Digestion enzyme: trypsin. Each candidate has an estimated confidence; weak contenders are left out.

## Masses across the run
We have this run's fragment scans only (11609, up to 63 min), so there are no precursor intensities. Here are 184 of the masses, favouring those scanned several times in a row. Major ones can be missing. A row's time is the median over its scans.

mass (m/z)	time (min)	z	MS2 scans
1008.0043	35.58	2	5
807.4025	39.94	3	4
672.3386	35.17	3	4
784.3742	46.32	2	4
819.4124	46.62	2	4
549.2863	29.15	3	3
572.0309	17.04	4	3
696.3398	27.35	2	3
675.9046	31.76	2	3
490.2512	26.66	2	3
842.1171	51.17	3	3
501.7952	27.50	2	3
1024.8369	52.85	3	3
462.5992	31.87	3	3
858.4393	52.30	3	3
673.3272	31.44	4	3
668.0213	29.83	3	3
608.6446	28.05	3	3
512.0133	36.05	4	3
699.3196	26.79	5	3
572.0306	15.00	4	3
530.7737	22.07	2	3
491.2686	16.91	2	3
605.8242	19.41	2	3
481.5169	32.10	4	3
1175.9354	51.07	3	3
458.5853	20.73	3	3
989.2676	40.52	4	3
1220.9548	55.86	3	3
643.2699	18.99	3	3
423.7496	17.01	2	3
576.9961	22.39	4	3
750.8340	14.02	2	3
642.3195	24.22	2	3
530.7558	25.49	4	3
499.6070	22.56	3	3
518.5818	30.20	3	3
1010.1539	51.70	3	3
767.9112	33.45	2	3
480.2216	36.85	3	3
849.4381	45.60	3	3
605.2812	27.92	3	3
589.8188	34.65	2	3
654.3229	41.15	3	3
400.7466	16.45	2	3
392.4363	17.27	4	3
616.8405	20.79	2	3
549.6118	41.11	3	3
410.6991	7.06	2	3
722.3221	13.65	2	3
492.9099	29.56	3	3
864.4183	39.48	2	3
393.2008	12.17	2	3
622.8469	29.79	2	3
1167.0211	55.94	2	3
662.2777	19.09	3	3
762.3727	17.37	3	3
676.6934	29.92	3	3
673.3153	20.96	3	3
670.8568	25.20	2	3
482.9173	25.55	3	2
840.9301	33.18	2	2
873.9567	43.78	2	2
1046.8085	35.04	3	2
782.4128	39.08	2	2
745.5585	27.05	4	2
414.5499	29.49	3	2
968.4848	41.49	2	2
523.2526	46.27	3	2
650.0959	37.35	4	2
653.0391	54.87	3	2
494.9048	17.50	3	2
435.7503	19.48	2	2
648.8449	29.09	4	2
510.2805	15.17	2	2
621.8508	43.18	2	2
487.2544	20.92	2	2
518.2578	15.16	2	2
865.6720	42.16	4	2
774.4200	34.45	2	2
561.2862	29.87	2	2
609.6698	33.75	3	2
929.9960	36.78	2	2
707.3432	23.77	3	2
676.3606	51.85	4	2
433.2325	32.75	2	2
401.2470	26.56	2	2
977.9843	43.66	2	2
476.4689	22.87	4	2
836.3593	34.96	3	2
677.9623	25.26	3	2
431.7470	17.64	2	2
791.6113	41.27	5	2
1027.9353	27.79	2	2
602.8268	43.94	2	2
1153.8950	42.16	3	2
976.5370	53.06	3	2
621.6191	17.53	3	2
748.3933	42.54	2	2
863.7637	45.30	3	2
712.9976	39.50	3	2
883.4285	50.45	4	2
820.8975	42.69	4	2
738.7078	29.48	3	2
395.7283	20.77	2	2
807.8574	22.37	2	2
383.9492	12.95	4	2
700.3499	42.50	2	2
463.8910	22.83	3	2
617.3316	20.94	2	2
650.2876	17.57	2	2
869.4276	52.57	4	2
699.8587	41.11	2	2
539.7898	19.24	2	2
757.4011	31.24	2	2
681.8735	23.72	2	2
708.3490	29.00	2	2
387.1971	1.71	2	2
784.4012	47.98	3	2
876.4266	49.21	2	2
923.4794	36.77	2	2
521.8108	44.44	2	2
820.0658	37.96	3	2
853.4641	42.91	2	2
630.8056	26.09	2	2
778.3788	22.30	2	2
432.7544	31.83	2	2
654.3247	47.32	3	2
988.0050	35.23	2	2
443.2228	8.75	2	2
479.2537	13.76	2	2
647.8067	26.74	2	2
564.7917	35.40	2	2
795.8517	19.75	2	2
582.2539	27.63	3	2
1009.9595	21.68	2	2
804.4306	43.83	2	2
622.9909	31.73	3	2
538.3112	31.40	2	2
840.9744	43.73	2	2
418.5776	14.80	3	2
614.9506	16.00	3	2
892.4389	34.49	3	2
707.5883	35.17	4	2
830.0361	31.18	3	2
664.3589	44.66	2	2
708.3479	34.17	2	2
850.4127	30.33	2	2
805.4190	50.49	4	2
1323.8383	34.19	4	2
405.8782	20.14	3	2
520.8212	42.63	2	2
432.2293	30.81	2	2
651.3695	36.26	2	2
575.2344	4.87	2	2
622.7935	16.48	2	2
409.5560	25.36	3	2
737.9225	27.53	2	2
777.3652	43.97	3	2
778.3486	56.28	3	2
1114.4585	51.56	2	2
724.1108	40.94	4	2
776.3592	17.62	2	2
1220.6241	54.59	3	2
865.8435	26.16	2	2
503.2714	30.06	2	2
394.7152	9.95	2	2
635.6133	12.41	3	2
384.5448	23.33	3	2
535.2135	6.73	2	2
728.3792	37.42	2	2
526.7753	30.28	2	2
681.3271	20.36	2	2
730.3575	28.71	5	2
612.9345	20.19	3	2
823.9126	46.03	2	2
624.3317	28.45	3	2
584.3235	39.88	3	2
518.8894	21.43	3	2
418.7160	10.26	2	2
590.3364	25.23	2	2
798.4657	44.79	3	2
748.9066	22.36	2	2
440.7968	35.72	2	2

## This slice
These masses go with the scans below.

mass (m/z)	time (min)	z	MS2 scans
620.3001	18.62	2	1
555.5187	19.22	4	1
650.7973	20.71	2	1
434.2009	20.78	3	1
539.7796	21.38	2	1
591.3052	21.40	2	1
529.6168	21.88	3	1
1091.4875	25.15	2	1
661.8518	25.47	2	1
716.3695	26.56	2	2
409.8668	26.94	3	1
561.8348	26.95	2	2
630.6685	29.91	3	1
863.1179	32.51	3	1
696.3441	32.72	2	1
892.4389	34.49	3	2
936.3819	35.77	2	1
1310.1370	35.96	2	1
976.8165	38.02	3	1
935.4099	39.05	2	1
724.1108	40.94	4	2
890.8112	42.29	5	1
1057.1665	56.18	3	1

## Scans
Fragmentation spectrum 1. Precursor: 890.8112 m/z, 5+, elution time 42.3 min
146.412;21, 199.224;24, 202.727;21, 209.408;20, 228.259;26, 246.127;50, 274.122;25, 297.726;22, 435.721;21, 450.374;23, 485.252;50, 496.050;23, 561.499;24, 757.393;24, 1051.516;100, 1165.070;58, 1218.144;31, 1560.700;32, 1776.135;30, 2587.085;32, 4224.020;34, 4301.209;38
Assignments:
y3 +FYR 485.252
y17^2 1051.516
y19^2 +NL 1165.070
b2 +C(cam)L 274.122
a2 246.127
First choice: C(cam)LGGEWSRPQDC(cam)ISTNC(cam)VNLPTFEDAVLTDREKDFYR as its M+1 isotope
Posterior probability: 0.40
Runners-up: C(cam)LGGEWSRPQDC(cam)ISTN(deam)C(cam)VNLPTFEDAVLTDREKDFYR, 0.15
Either deamidation, or the instrument picked a heavier isotope.

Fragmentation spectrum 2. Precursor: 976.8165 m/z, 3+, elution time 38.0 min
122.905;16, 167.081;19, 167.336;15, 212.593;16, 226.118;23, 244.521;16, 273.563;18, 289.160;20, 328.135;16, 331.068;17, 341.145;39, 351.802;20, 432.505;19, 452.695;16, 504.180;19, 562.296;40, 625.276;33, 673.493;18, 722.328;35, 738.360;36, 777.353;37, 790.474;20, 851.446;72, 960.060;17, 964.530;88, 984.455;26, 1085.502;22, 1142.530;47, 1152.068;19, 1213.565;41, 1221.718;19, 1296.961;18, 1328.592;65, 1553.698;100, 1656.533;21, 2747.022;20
Assignments:
y2 +NR 289.160
y5 +TAT 562.296
y6 +C(cam) 722.328
y8 +YV 984.455
y9 +T 1085.502
y10 +G 1142.530
y11 +A 1213.565
y12 +D 1328.592
y14 +PQ 1553.698
y14^2 777.353
b5 625.276
b6 +L 738.360
b7 +L 851.446
b8 +L 964.530
int QP 226.118
int PQD 341.145
First choice: LENHMLLLPSVQPQDAGTYVC(cam)TATNR
Posterior probability: 0.99

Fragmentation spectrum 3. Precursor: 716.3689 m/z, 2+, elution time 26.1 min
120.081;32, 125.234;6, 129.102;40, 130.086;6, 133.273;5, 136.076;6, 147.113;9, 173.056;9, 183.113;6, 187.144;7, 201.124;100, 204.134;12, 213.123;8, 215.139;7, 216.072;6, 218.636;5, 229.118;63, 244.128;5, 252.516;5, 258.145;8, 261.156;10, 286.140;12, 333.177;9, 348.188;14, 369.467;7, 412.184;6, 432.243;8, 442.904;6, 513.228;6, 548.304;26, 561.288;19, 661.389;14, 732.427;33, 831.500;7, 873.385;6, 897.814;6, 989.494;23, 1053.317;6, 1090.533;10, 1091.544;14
Assignments:
y1 +K 147.113
y2 +E(cam) 333.177
y3 +V 432.243
y4 +E 561.288
y8 989.494
y9 +T 1090.533
b2 +DI 229.118
y1-H2O 129.102
y1-NH3 130.086
a2 201.124
int LT-CO 187.144
int LT 215.139
int VE(cam)-CO 258.145
int VE(cam) 286.140
y9 13C 1091.544
First choice: DILTSNNIEVE(cam)K
Posterior probability: 0.70

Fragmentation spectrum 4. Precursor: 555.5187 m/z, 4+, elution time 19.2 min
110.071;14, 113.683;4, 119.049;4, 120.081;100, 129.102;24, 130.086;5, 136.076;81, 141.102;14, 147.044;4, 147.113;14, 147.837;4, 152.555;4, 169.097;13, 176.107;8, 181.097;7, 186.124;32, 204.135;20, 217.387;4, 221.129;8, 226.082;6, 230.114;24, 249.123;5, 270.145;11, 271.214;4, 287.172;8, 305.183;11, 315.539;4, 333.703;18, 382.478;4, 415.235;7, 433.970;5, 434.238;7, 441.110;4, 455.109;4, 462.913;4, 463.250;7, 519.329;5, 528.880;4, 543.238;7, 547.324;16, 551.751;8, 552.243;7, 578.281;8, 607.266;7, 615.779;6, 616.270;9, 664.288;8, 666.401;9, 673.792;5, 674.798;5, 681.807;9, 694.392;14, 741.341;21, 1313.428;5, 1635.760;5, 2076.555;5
Assignments:
y1 +K 147.113
y2 +G 204.135
y3 +T 305.183
y5 +GT 463.250
y6 +D 578.281
y7 +Y 741.341
y12^2 681.807
b2 +FT 249.123
b3 +K(cam) 434.238
b4 +I 547.324
b5 +F 694.392
y1-H2O 129.102
y1-NH3 130.086
y2-H2O 186.124
y3-H2O 287.172
y10-H2O^2 551.751
y10-NH3^2 552.243
y11-H2O^2 615.779
y11-NH3^2 616.270
a2 221.129
a4 519.329
a5 666.401
H immonium 110.071
F immonium 120.081
Y immonium 136.076
First choice: FTK(cam)IFYNQQNHYDGTTGK
Posterior probability: 0.50
Runners-up: (cam)-FTKIFYNQQNHYDGTTGK, 0.35
Too few site-determining ions to place the modification firmly.

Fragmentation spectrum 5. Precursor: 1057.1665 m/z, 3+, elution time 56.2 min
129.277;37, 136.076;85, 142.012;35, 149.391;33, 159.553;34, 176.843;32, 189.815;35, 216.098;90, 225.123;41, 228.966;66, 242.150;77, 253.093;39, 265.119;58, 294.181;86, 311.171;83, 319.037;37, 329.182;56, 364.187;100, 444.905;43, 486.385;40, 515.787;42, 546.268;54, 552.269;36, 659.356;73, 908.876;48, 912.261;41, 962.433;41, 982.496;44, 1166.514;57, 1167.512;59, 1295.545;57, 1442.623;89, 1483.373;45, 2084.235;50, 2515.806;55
Assignments:
y2 +FK 294.181
y4 +HD 546.268
y5 +L 659.356
y9 1166.514
y10 +E 1295.545
y11 +F 1442.623
b3 +LSQ 329.182
b3-H2O 311.171
int TYV 364.187
Y immonium 136.076
y9 13C 1167.512
First choice: LSQLQTYVIQFDQYFEDNYDLHDFK
Posterior probability: 0.85

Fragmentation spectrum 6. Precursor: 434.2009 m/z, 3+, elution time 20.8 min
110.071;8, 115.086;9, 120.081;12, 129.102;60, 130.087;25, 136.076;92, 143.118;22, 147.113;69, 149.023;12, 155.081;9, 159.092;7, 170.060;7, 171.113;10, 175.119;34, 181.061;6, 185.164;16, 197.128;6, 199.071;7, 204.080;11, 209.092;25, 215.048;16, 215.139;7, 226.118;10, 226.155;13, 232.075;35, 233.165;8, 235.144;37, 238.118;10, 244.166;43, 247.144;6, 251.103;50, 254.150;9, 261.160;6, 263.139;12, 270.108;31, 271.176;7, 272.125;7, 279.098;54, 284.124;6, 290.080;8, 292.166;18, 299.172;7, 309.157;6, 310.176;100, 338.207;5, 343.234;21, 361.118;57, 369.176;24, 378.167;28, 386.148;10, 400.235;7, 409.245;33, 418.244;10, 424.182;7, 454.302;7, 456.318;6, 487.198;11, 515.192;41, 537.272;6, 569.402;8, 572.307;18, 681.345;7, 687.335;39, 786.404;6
Assignments:
y1 +K 147.113
y2 +Y 310.176
y3 +V 409.245
y4 +Y 572.307
y5 +D 687.335
y6 +V 786.404
b2 +AC(cam) 232.075
b3 +E 361.118
b5 +PG 515.192
y1-H2O 129.102
y1-NH3 130.087
y2-H2O 292.166
a2 204.080
a5 487.198
int PG 155.081
int YV-CO 235.144
int DY-CO 251.103
int PGV 254.150
int YV 263.139
int GVD 272.125
int DY 279.098
int EPG 284.124
int C(cam)E 290.080
int PGVD 369.176
int VDY 378.167
Y immonium 136.076
First choice: AC(cam)EPGVDYVYK
Posterior probability: 0.99

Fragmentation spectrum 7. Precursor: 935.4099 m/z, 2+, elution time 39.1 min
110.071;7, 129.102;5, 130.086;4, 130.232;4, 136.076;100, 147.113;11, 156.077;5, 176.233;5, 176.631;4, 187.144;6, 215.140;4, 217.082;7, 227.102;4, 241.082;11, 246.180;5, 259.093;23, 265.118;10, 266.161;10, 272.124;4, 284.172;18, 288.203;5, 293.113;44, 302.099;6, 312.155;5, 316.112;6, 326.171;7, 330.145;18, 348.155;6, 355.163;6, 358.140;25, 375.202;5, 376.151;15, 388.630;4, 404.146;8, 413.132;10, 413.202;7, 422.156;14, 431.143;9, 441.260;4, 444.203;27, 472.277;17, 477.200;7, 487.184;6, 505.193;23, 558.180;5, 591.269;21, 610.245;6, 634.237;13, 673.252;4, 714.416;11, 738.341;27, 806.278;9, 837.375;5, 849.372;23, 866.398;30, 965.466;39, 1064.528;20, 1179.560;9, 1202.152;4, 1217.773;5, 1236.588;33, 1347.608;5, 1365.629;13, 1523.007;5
Assignments:
y1 +K 147.113
y2 +H 284.172
y3 +C(cam) 444.203
y4 +F 591.269
y5 +F 738.341
y6 +Q 866.398
y7 +V 965.466
y8 +V 1064.528
y9 +D 1179.560
y10 +G 1236.588
y11 +E 1365.629
b3 +(pyro)-QTY 376.151
b4 +E 505.193
b5 +E 634.237
b7 +GD 806.278
y1-H2O 129.102
y1-NH3 130.086
y2-H2O 266.161
y6-NH3 849.372
y11-H2O 1347.608
b3-H2O 358.140
b4-H2O 487.184
b6-H2O 673.252
a3 348.155
a4 477.200
int EE-H2O 241.082
int EE 259.093
int TY 265.118
int GDV 272.124
int YE 293.113
int EGD 302.099
int EEG 316.112
int VQF 375.202
int YEE-H2O 404.146
int YEE 422.156
int EEGD 431.143
H immonium 110.071
Y immonium 136.076
First choice: (pyro)-QTYEEGDVVQFFC(cam)HK
Posterior probability: 0.99

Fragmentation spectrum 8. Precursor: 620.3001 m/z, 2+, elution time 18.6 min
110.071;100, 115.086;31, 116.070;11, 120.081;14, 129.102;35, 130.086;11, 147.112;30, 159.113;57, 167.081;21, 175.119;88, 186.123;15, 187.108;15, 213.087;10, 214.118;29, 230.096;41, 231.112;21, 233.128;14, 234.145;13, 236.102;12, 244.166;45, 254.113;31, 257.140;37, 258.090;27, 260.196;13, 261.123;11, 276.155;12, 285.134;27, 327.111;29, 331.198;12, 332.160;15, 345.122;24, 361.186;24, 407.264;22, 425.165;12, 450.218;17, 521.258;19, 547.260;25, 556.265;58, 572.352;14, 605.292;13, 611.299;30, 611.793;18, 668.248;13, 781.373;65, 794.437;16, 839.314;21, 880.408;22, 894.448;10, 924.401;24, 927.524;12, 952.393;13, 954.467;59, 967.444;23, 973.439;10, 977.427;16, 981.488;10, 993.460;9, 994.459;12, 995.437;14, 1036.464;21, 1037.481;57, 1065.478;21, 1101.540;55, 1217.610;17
Assignments:
y1 +R 175.119
y5 572.352
b2 +SV 187.108
b4 +SE(na) 425.165
b6 +NE 668.248
b8 +GN 839.314
b9 +L 952.393
b10 +L 1065.478
y9-NH3 1036.464
a2 159.113
a9 924.401
a10 1037.481
parent-H2O^2 611.299
parent-NH3^2 611.793
First choice: SVSENEGNLLR and a sodium ion in place of a proton (+21.982 Da), position not fixed by the fragments
Posterior probability: 0.90

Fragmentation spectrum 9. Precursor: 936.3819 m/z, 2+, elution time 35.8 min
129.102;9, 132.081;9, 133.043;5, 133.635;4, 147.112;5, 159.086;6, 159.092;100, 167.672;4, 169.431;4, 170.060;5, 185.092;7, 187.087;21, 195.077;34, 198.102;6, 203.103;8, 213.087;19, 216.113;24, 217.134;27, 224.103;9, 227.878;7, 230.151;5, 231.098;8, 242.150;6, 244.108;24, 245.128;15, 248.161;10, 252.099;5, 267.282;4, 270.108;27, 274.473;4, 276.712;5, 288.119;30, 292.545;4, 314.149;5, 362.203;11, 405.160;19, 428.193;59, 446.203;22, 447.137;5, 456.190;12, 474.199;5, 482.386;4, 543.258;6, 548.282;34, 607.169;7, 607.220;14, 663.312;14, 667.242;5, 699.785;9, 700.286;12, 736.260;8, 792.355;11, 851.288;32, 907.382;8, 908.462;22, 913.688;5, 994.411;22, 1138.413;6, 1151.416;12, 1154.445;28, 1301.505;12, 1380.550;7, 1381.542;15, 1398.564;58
Assignments:
y1 +K 147.112
y2 +T 248.161
y3 +N 362.203
y4 +W 548.282
y5 +D 663.312
y6 +E 792.355
y7 +D 907.382
y8 +S 994.411
y9 +C(cam) 1154.445
y10 +F 1301.505
y11 +P 1398.564
y11^2 699.785
b2 +ET 231.098
b3 +G 288.119
b4 +W 474.199
y1-H2O 129.102
y2-H2O 230.151
y11-H2O 1380.550
y11-NH3 1381.542
b2-H2O 213.087
b3-H2O 270.108
b4-H2O 456.190
a2 203.103
a4 446.203
int GW-CO 216.113
int PF-CO 217.134
int GW 244.108
int PF 245.128
int PFC(cam) 405.160
int SDED 447.137
int PFC(cam)SD 607.220
int PFC(cam)SDE 736.260
C(cam) immonium 133.043
W immonium 159.092
y11^2 13C 700.286
First choice: ETGWPFC(cam)SDEDWNTK
Posterior probability: 0.99

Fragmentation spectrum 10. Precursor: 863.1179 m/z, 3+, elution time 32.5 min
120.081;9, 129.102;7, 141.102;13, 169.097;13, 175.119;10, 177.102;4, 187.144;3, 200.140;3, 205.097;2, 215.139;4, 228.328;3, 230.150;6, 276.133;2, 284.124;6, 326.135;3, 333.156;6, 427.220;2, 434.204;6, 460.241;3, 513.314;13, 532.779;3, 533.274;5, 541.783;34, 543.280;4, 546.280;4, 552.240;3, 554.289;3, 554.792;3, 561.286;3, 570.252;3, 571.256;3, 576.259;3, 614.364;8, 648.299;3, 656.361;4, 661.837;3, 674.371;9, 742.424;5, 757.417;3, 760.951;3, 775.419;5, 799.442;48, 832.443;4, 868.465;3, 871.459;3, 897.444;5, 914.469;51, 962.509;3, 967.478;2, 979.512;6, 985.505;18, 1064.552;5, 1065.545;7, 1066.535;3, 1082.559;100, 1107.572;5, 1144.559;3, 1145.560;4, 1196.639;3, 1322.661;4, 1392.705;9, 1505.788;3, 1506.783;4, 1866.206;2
Assignments:
y1 +R 175.119
y4 +PIQ 513.314
y5 +T 614.364
y6 +Q 742.424
y7 +G 799.442
y8 +N(deam) 914.469
y9 +A 985.505
y10 +P 1082.559
y10^2 541.783
y20^2 1064.552
b2 +TK 230.150
b4 +TE 460.241
b5 +T 561.286
b6 +I 674.371
b7 +T 775.419
b8 +G 832.443
b9 +F 979.512
b10 +Q 1107.572
b10^2 554.289
b13 +VDA 1392.705
b14 +I 1505.788
y8-NH3 897.444
y10-H2O^2 532.779
y10-NH3^2 533.274
b5-H2O 543.280
b6-H2O 656.361
int PA-CO 141.102
int PA 169.097
int GF-CO 177.102
int TI-CO 187.144
int GF 205.097
int TI 215.139
int FQ 276.133
int PAN(deam) 284.124
int GFQ 333.156
int TGFQ 434.204
int PAN(deam)GQT 570.252
F immonium 120.081
b10^2 13C 554.792
b14 13C 1506.783
First choice: TKTETITGFQVDAIPAN(deam)GQTPIQR
Posterior probability: 0.99

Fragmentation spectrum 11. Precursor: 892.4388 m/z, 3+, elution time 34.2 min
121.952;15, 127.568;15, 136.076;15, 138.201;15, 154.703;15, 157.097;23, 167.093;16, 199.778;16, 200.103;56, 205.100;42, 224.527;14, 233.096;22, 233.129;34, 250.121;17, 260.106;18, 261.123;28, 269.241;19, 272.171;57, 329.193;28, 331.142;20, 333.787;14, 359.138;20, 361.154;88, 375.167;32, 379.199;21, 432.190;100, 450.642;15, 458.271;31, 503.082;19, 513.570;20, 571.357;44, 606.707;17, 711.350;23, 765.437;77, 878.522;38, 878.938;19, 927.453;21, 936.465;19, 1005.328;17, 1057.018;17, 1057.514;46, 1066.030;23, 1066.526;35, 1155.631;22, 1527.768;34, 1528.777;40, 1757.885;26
Assignments:
y2 +PR 272.171
y4 +SV 458.271
y5 +L 571.357
y6 +H(cam) 765.437
y7 +L 878.522
y9 +NY 1155.631
y13 1527.768
y15^2 +TQ 878.938
y18^2 +PYN 1066.030
b2 +TM 233.096
b3 +Q 361.154
b4 +A 432.190
y16-NH3^2 927.453
y18-H2O^2 1057.018
y18-NH3^2 1057.514
a2 205.100
int QA 200.103
int PY-CO 233.129
int MQ 260.106
int PY 261.123
int MQA 331.142
int PYN 375.167
Y immonium 136.076
y18^2 13C 1066.526
y13 13C 1528.777
First choice: TMQALPYNTQGNSNNYLH(cam)LSVPR
Posterior probability: 0.90

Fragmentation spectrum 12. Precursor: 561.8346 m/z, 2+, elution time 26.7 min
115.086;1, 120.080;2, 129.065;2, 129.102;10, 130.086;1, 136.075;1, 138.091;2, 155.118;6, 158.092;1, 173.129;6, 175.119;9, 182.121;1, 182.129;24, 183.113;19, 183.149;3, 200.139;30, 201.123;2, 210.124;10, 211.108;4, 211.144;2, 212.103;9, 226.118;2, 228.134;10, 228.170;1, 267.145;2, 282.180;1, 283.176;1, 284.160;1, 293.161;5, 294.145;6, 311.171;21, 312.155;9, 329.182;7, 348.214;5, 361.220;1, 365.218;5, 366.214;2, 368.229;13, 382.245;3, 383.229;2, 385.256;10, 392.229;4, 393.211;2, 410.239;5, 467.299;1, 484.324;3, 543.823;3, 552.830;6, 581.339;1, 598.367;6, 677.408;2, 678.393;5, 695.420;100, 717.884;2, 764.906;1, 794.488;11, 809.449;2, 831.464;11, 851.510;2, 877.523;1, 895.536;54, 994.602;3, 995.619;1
Assignments:
y1 +R 175.119
y3 +PI 385.256
y4 +V 484.324
y5 +N 598.367
y6 +P 695.420
y6^2 348.214
y7 +V 794.488
y8 +T 895.536
y9 +V 994.602
b2 +QV 228.134
b3 +T 329.182
y1-NH3 158.092
y3-NH3 368.229
y4-NH3 467.299
y5-NH3 581.339
y6-NH3 678.393
y8-H2O 877.523
b2-H2O 210.124
b2-NH3 211.108
b3-H2O 311.171
b3-NH3 312.155
b4-H2O 410.239
a2 200.139
parent-H2O^2 552.830
int VT-CO 173.129
int VT-H2O 183.113
int PI-CO 183.149
int VT 201.123
int PI 211.144
int PN 212.103
First choice: QVTVPNVPIR
Posterior probability: 0.99

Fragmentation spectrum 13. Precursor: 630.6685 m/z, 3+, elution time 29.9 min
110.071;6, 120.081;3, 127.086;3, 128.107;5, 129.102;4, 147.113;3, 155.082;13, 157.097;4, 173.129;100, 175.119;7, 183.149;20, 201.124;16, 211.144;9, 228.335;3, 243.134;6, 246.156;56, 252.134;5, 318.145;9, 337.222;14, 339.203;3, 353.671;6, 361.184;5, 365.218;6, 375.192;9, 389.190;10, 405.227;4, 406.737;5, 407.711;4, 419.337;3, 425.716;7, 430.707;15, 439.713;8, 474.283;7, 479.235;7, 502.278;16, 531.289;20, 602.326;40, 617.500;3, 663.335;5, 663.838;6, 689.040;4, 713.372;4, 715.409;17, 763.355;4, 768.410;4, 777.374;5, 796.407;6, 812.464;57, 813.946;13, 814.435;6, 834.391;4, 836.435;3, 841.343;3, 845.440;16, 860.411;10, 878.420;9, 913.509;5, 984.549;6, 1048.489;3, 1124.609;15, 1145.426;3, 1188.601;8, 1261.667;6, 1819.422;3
Assignments:
y1 +R 175.119
y2 +A 246.156
y3 +D 361.184
y5 +GI 531.289
y6 +A 602.326
y7 +L 715.409
y8 +P 812.464
y8^2 406.737
y9 +T 913.509
y10 +A 984.549
y12 +GM(ox) 1188.601
y13^2 +H 663.335
y15^2 +PI 768.410
y17^2 +PG 845.440
b2 +SL 201.124
y12-CH4SO 1124.609
y13-CH4SO 1261.667
y17-H2O^2 836.435
a2 173.129
int PG-CO 127.086
int PG 155.082
int LP-CO 183.149
int LP 211.144
int PGP 252.134
int PLAG 339.203
int LPGP 365.218
int GPIH 405.227
int PGPIH 502.278
H immonium 110.071
y13^2 13C 663.838
First choice: SLPGPIHGM(ox)ATPLAGIDAR
Posterior probability: 0.99

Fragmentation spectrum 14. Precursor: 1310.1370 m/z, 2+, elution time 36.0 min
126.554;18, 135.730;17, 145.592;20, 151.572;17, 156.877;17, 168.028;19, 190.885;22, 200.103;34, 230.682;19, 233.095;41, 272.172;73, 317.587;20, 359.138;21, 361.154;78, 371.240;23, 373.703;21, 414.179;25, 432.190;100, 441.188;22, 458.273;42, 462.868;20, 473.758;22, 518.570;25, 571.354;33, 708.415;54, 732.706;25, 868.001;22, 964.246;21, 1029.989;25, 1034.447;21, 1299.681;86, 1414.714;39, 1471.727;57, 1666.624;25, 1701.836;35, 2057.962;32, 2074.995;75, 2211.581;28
Against scan 11, the neutral mass is about 56.04 Da lighter. Recurring here: that scan's b2, b3, b4, y2, y4 and y5. Moved by the same mass: scan 11's y13 to 1471.727.
Assignments:
y2 +PR 272.172
y3 +V 371.240
y4 +S 458.273
y5 +L 571.354
y6 +H 708.415
y11 1299.681
y12 +N(deam) 1414.714
y13 +G 1471.727
y18 2074.995
b2 +TM 233.095
b3 +Q 361.154
b4 +A 432.190
y18-NH3 2057.962
b4-H2O 414.179
int QA 200.103
First choice: TMQALPYNTQGN(deam)SNNYLHLSVPR
Posterior probability: 0.98

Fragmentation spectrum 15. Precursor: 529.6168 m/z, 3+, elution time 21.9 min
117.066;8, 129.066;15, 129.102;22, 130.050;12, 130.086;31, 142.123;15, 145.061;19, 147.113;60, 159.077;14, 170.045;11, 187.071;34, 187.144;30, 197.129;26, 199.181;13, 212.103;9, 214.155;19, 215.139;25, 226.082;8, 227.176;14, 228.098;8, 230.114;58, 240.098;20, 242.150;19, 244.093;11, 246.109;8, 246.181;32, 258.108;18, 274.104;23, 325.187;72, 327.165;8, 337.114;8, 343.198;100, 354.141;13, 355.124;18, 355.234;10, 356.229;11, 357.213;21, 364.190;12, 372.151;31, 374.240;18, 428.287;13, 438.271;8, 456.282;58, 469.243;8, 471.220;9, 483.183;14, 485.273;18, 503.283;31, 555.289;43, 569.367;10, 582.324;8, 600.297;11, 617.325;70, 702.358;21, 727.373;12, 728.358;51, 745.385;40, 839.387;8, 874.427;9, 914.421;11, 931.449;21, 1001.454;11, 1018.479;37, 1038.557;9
Assignments:
y1 +K 147.113
y2 +V 246.181
y3 +Q 374.240
y4 +E 503.283
y5 +N 617.325
y6 +Q 745.385
y7 +E 874.427
y8 +G 931.449
y9 +S 1018.479
b2 +IT 215.139
b3 +Q 343.198
b4 +L 456.282
b5 +L 569.367
y1-H2O 129.102
y1-NH3 130.086
y3-H2O 356.229
y3-NH3 357.213
y4-H2O 485.273
y5-NH3 600.297
y6-H2O 727.373
y6-NH3 728.358
y6-H2O^2 364.190
y8-NH3 914.421
y9-NH3 1001.454
b2-H2O 197.129
b3-H2O 325.187
b4-H2O 438.271
a2 187.144
a4 428.287
int SG-CO 117.066
int SG 145.061
int GE-CO 159.077
int GE 187.071
int LL-CO 199.181
int TQ-H2O 212.103
int QL-CO 214.155
int NE-H2O 226.082
int LL 227.176
int TQ 230.114
int EQ-H2O 240.098
int QL 242.150
int NE 244.093
int EQ 258.108
int SGE 274.104
int EQN-H2O 354.141
int QLL 355.234
int EQN 372.151
int NEQV 471.220
First choice: ITQLLSGEQNEQVK
Posterior probability: 0.99

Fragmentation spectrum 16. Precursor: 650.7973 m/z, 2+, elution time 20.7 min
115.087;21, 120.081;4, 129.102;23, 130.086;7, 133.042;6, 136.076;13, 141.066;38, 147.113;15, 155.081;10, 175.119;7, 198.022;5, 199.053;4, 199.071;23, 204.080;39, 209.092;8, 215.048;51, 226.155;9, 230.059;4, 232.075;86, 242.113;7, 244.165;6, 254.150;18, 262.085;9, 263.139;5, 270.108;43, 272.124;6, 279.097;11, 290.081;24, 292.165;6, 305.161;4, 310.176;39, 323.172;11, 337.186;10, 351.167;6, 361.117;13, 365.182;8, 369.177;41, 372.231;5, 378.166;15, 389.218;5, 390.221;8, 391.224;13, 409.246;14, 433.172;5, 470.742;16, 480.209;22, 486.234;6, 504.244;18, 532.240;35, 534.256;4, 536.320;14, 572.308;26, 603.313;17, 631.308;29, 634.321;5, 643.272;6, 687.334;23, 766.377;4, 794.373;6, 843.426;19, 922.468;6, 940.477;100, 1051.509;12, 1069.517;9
Same neutral mass as scan 6, at another charge and at about the same time. Shared peaks include scan 6's b2, b3, y1, y2, y3, y4 and y5.
Assignments:
y1 +K 147.113
y2 +Y 310.176
y3 +V 409.246
y4 +Y 572.308
y5 +D 687.334
y7 +GV 843.426
y8 +P 940.477
y8^2 470.742
y9 +E 1069.517
b2 +AC(cam) 232.075
b3 +E 361.117
y1-H2O 129.102
y1-NH3 130.086
y2-H2O 292.165
y8-H2O 922.468
y9-H2O 1051.509
a2 204.080
int PG 155.081
int PGV 254.150
int C(cam)E-CO 262.085
int YV 263.139
int GVD 272.124
int DY 279.097
int C(cam)E 290.081
int PGVD 369.177
int VDY 378.166
int PGVDY 532.240
int PGVDYV 631.308
C(cam) immonium 133.042
Y immonium 136.076
First choice: AC(cam)EPGVDYVYK
Posterior probability: 0.99

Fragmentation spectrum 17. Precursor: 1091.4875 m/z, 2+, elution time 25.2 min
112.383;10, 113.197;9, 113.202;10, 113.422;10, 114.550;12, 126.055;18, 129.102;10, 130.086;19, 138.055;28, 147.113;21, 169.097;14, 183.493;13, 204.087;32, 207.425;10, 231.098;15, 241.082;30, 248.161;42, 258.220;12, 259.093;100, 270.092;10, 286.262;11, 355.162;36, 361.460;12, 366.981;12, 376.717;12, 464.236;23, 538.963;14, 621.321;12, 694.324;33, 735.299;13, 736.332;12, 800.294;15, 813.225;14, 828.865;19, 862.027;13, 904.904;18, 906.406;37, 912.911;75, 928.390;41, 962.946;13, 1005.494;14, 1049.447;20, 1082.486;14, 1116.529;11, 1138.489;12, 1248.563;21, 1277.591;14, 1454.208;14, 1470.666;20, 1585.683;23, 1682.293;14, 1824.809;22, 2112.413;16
Assignments:
y1 +K 147.113
y2 +T 248.161
y4 +SE 464.236
y6 +TE 694.324
y8 +PD 906.406
y11 +DQV 1248.563
y14 +D(na)LS 1585.683
y15^2 +A 828.865
y17 +PA 1824.809
y17^2 912.911
b2 +EE 259.093
b10 1049.447
y1-H2O 129.102
y1-NH3 130.086
b2-H2O 241.082
a2 231.098
parent-H2O^2 1082.486
int PA 169.097
First choice: EEVPAADLSDQVPDTESETK and a sodium ion in place of a proton (+21.982 Da), position not fixed by the fragments
Posterior probability: 0.90

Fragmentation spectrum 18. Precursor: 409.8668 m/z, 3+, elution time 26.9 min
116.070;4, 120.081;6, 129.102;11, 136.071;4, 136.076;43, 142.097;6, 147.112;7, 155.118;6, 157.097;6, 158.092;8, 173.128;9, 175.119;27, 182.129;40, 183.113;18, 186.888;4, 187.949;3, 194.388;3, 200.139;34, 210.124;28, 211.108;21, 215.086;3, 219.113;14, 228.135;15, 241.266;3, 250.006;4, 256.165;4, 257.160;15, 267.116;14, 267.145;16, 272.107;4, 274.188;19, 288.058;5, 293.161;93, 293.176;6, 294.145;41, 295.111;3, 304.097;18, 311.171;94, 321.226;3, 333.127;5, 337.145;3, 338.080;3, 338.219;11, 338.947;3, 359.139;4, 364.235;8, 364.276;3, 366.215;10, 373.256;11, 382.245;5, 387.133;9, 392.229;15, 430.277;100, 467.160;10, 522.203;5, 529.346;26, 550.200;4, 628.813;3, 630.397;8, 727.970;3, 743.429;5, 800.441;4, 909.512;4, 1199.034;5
Assignments:
y1 +R 175.119
y2 +V 274.188
y3 +V 373.256
y4 +G 430.277
y5 +V 529.346
y6 +T 630.397
b2 +YM 295.111
b4 +DG 467.160
y1-NH3 158.092
y2-NH3 257.160
y7-H2O 743.429
y8-H2O 800.441
a2 267.116
int VGV 256.165
int MDG 304.097
Y immonium 136.076
First choice: YMDGMTVGVVR
Posterior probability: 0.99

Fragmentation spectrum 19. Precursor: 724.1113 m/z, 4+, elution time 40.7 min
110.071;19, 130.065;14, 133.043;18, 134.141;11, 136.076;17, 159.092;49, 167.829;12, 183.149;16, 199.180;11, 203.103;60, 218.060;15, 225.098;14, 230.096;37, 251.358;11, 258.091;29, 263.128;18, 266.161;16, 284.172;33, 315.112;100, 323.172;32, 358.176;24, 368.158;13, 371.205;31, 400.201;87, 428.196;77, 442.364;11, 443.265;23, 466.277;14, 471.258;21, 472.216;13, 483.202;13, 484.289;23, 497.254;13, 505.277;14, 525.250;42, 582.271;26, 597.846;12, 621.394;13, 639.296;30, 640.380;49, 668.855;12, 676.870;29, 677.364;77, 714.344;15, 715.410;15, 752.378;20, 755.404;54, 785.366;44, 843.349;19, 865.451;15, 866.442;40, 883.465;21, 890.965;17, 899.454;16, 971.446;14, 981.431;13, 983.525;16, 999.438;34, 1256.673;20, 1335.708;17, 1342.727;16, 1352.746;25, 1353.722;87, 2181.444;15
Assignments:
y2 +HK 284.172
y3 +S 371.205
y4 +I 484.289
y6 +GV 640.380
y7 +N(deam) 755.404
y8 +Q 883.465
y11 +PYI 1256.673
y12 +P 1353.722
y12^2 677.364
y16^2 890.965
b7 843.349
b9 +VG 999.438
y2-H2O 266.161
y4-H2O 466.277
y8-H2O 865.451
y8-NH3 866.442
y12-H2O 1335.708
y12-NH3^2 668.855
b9-H2O 981.431
a9 971.446
int PC(cam)G 315.112
int PPQ 323.172
int PPY 358.176
int GLPC(cam) 428.196
int LPPY 471.258
int PPQC(cam) 483.202
int PC(cam)GLP 525.250
int PPQC(cam)V 582.271
int PPQC(cam)VG 639.296
int PPYIQN(deam) 714.344
H immonium 110.071
C(cam) immonium 133.043
Y immonium 136.076
W immonium 159.092
First choice: WSSPPQC(cam)VGLPC(cam)GLPPYIQN(deam)GVISHK as its M+1 isotope
Posterior probability: 0.90

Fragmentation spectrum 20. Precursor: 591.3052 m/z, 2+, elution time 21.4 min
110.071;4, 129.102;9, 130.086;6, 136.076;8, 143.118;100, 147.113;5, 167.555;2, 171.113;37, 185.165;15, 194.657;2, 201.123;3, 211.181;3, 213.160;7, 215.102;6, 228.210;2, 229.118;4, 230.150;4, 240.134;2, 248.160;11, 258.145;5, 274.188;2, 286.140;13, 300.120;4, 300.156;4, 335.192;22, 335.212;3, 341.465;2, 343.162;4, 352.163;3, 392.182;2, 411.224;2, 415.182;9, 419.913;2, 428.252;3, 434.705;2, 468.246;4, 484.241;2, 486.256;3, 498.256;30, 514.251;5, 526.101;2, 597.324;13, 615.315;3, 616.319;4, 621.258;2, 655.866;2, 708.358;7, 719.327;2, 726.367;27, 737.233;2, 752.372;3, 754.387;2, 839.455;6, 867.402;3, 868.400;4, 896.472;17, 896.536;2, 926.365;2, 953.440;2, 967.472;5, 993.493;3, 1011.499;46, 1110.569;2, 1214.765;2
Assignments:
y1 +K 147.113
y2 +T 248.160
y3 +S 335.192
y4 +Y 498.256
y5 +V 597.324
y6 +E 726.367
y7 +I 839.455
y8 +G 896.472
y9 +D 1011.499
y10 +V 1110.569
b2 +AV 171.113
b3 +D 286.140
b4 +G 343.162
y1-H2O 129.102
y1-NH3 130.086
y2-H2O 230.150
y6-H2O 708.358
y7-H2O^2 411.224
y9-H2O 993.493
a2 143.118
a3 258.145
int EV-CO 201.123
int VD 215.102
int EV 229.118
int GIE 300.156
int EVY 392.182
int DGIE 415.182
Y immonium 136.076
First choice: AVDGIEVYSTK
Posterior probability: 0.99
Further peaks fit a co-eluting peptide: VLVDHFGYTK, charge 2, m/z 589.81; its peaks: b2 213.160, y4 468.246, y5 615.315, y6 752.372, y7 867.402

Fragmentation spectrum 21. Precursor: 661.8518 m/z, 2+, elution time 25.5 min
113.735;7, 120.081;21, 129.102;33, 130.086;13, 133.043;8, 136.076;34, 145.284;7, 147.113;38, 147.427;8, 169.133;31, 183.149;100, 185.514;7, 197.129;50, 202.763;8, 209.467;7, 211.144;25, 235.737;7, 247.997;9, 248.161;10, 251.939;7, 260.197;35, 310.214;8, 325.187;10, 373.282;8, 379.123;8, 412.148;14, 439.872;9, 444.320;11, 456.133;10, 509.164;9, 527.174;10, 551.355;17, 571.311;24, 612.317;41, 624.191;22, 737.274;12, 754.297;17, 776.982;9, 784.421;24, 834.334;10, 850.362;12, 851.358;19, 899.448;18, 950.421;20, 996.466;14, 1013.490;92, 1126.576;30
Assignments:
y1 +K 147.113
y2 +L 260.197
y3 +I 373.282
y4 +A 444.320
y8 784.421
y9 +D 899.448
y10 +N 1013.490
y11 +I 1126.576
y12^2 +P 612.317
b2 +VP 197.129
b3 +I 310.214
b10 950.421
y1-H2O 129.102
y1-NH3 130.086
y10-NH3 996.466
a2 169.133
int PI-CO 183.149
int PI 211.144
int PIN 325.187
First choice: VPINDGN(-nh3)GEAILK
Posterior probability: 0.70

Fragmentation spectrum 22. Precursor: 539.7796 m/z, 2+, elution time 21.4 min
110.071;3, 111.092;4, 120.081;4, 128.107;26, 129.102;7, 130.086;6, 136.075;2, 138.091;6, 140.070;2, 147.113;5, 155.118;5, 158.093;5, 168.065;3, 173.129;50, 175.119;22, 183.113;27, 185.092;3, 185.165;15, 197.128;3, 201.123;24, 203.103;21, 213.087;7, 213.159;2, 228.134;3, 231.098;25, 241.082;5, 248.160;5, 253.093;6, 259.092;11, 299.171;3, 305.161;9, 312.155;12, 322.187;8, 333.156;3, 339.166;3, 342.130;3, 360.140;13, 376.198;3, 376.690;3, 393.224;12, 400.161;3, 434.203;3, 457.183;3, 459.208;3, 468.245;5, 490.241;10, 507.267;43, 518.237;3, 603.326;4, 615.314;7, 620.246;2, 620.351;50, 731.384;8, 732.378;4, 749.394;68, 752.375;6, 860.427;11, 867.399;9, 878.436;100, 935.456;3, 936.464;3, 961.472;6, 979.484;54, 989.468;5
Assignments:
y1 +R 175.119
y2 +F 322.187
y3 +A 393.224
y4 +N 507.267
y5 +I 620.351
y6 +E 749.394
y7 +E 878.436
y8 +T 979.484
y8^2 490.241
b2 +VT 201.123
b4 +EE 459.208
y1-NH3 158.093
y2-NH3 305.161
y3-NH3 376.198
y5-NH3 603.326
y6-H2O 731.384
y7-H2O 860.427
y8-H2O 961.472
b2-H2O 183.113
b3-H2O 312.155
a2 173.129
int TE-CO 203.103
int TE-H2O 213.087
int IN 228.134
int TE 231.098
int EE-H2O 241.082
int EE 259.092
int INA 299.171
int NAF 333.156
int TEE-H2O 342.130
int TEE 360.140
F immonium 120.081
First choice: VTEEINAFR
Posterior probability: 0.99

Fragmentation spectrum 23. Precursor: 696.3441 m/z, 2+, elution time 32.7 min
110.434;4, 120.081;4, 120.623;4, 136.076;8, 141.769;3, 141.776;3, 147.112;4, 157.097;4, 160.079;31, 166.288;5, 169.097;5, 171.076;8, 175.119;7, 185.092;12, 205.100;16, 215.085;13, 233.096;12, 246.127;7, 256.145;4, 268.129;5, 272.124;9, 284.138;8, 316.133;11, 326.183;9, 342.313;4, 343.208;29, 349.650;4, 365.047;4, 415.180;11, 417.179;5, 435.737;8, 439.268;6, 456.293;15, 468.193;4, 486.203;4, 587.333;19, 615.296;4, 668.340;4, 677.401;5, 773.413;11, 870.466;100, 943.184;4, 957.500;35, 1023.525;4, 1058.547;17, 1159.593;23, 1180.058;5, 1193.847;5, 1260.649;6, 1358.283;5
Assignments:
y1 +R 175.119
y3 +PA 343.208
y4 +L 456.293
y5 +M 587.333
y6 +W 773.413
y7 +P 870.466
y7^2 435.737
y8 +S 957.500
y9 +T 1058.547
y10 +T 1159.593
y11 +T 1260.649
b2 +MT 233.096
y3-NH3 326.183
y4-NH3 439.268
b2-H2O 215.085
b3-H2O 316.133
b4-H2O 417.179
a2 205.100
int SP-CO 157.097
int PA 169.097
int SP 185.092
int PW-CO 256.145
int PW 284.138
int PWM 415.180
First choice: MTTTSPWMLPAR
Posterior probability: 0.99

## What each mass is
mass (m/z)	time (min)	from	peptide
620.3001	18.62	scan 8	SVSENEGNLLR with a sodium ion in place of a proton (+21.982 Da) (unlocalised)
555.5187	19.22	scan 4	FTK(cam)IFYNQQNHYDGTTGK (site uncertain)
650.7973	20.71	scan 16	AC(cam)EPGVDYVYK
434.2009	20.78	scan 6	AC(cam)EPGVDYVYK
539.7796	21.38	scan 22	VTEEINAFR
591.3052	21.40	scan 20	AVDGIEVYSTK
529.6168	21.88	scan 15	ITQLLSGEQNEQVK
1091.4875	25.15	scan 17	EEVPAADLSDQVPDTESETK, carrying a sodium ion in place of a proton (+21.982 Da) at an undetermined site
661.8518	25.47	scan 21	VPINDGN(-nh3)GEAILK (uncertain)
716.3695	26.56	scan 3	DILTSNNIEVE(cam)K (uncertain)
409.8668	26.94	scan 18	YMDGMTVGVVR
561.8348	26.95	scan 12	QVTVPNVPIR
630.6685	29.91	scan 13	SLPGPIHGM(ox)ATPLAGIDAR
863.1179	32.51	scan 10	TKTETITGFQVDAIPAN(deam)GQTPIQR
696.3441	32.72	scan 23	MTTTSPWMLPAR
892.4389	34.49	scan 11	TMQALPYNTQGNSNNYLH(cam)LSVPR
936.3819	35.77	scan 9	ETGWPFC(cam)SDEDWNTK
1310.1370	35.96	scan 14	TMQALPYNTQGN(deam)SNNYLHLSVPR
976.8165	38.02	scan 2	LENHMLLLPSVQPQDAGTYVC(cam)TATNR
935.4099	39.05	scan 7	(pyro)-QTYEEGDVVQFFC(cam)HK
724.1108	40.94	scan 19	WSSPPQC(cam)VGLPC(cam)GLPPYIQN(deam)GVISHK as its M+1 isotope
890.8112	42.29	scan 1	C(cam)LGGEWSRPQDC(cam)ISTNC(cam)VNLPTFEDAVLTDREKDFYR as its M+1 isotope (only a guess)
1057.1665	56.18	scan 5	LSQLQTYVIQFDQYFEDNYDLHDFK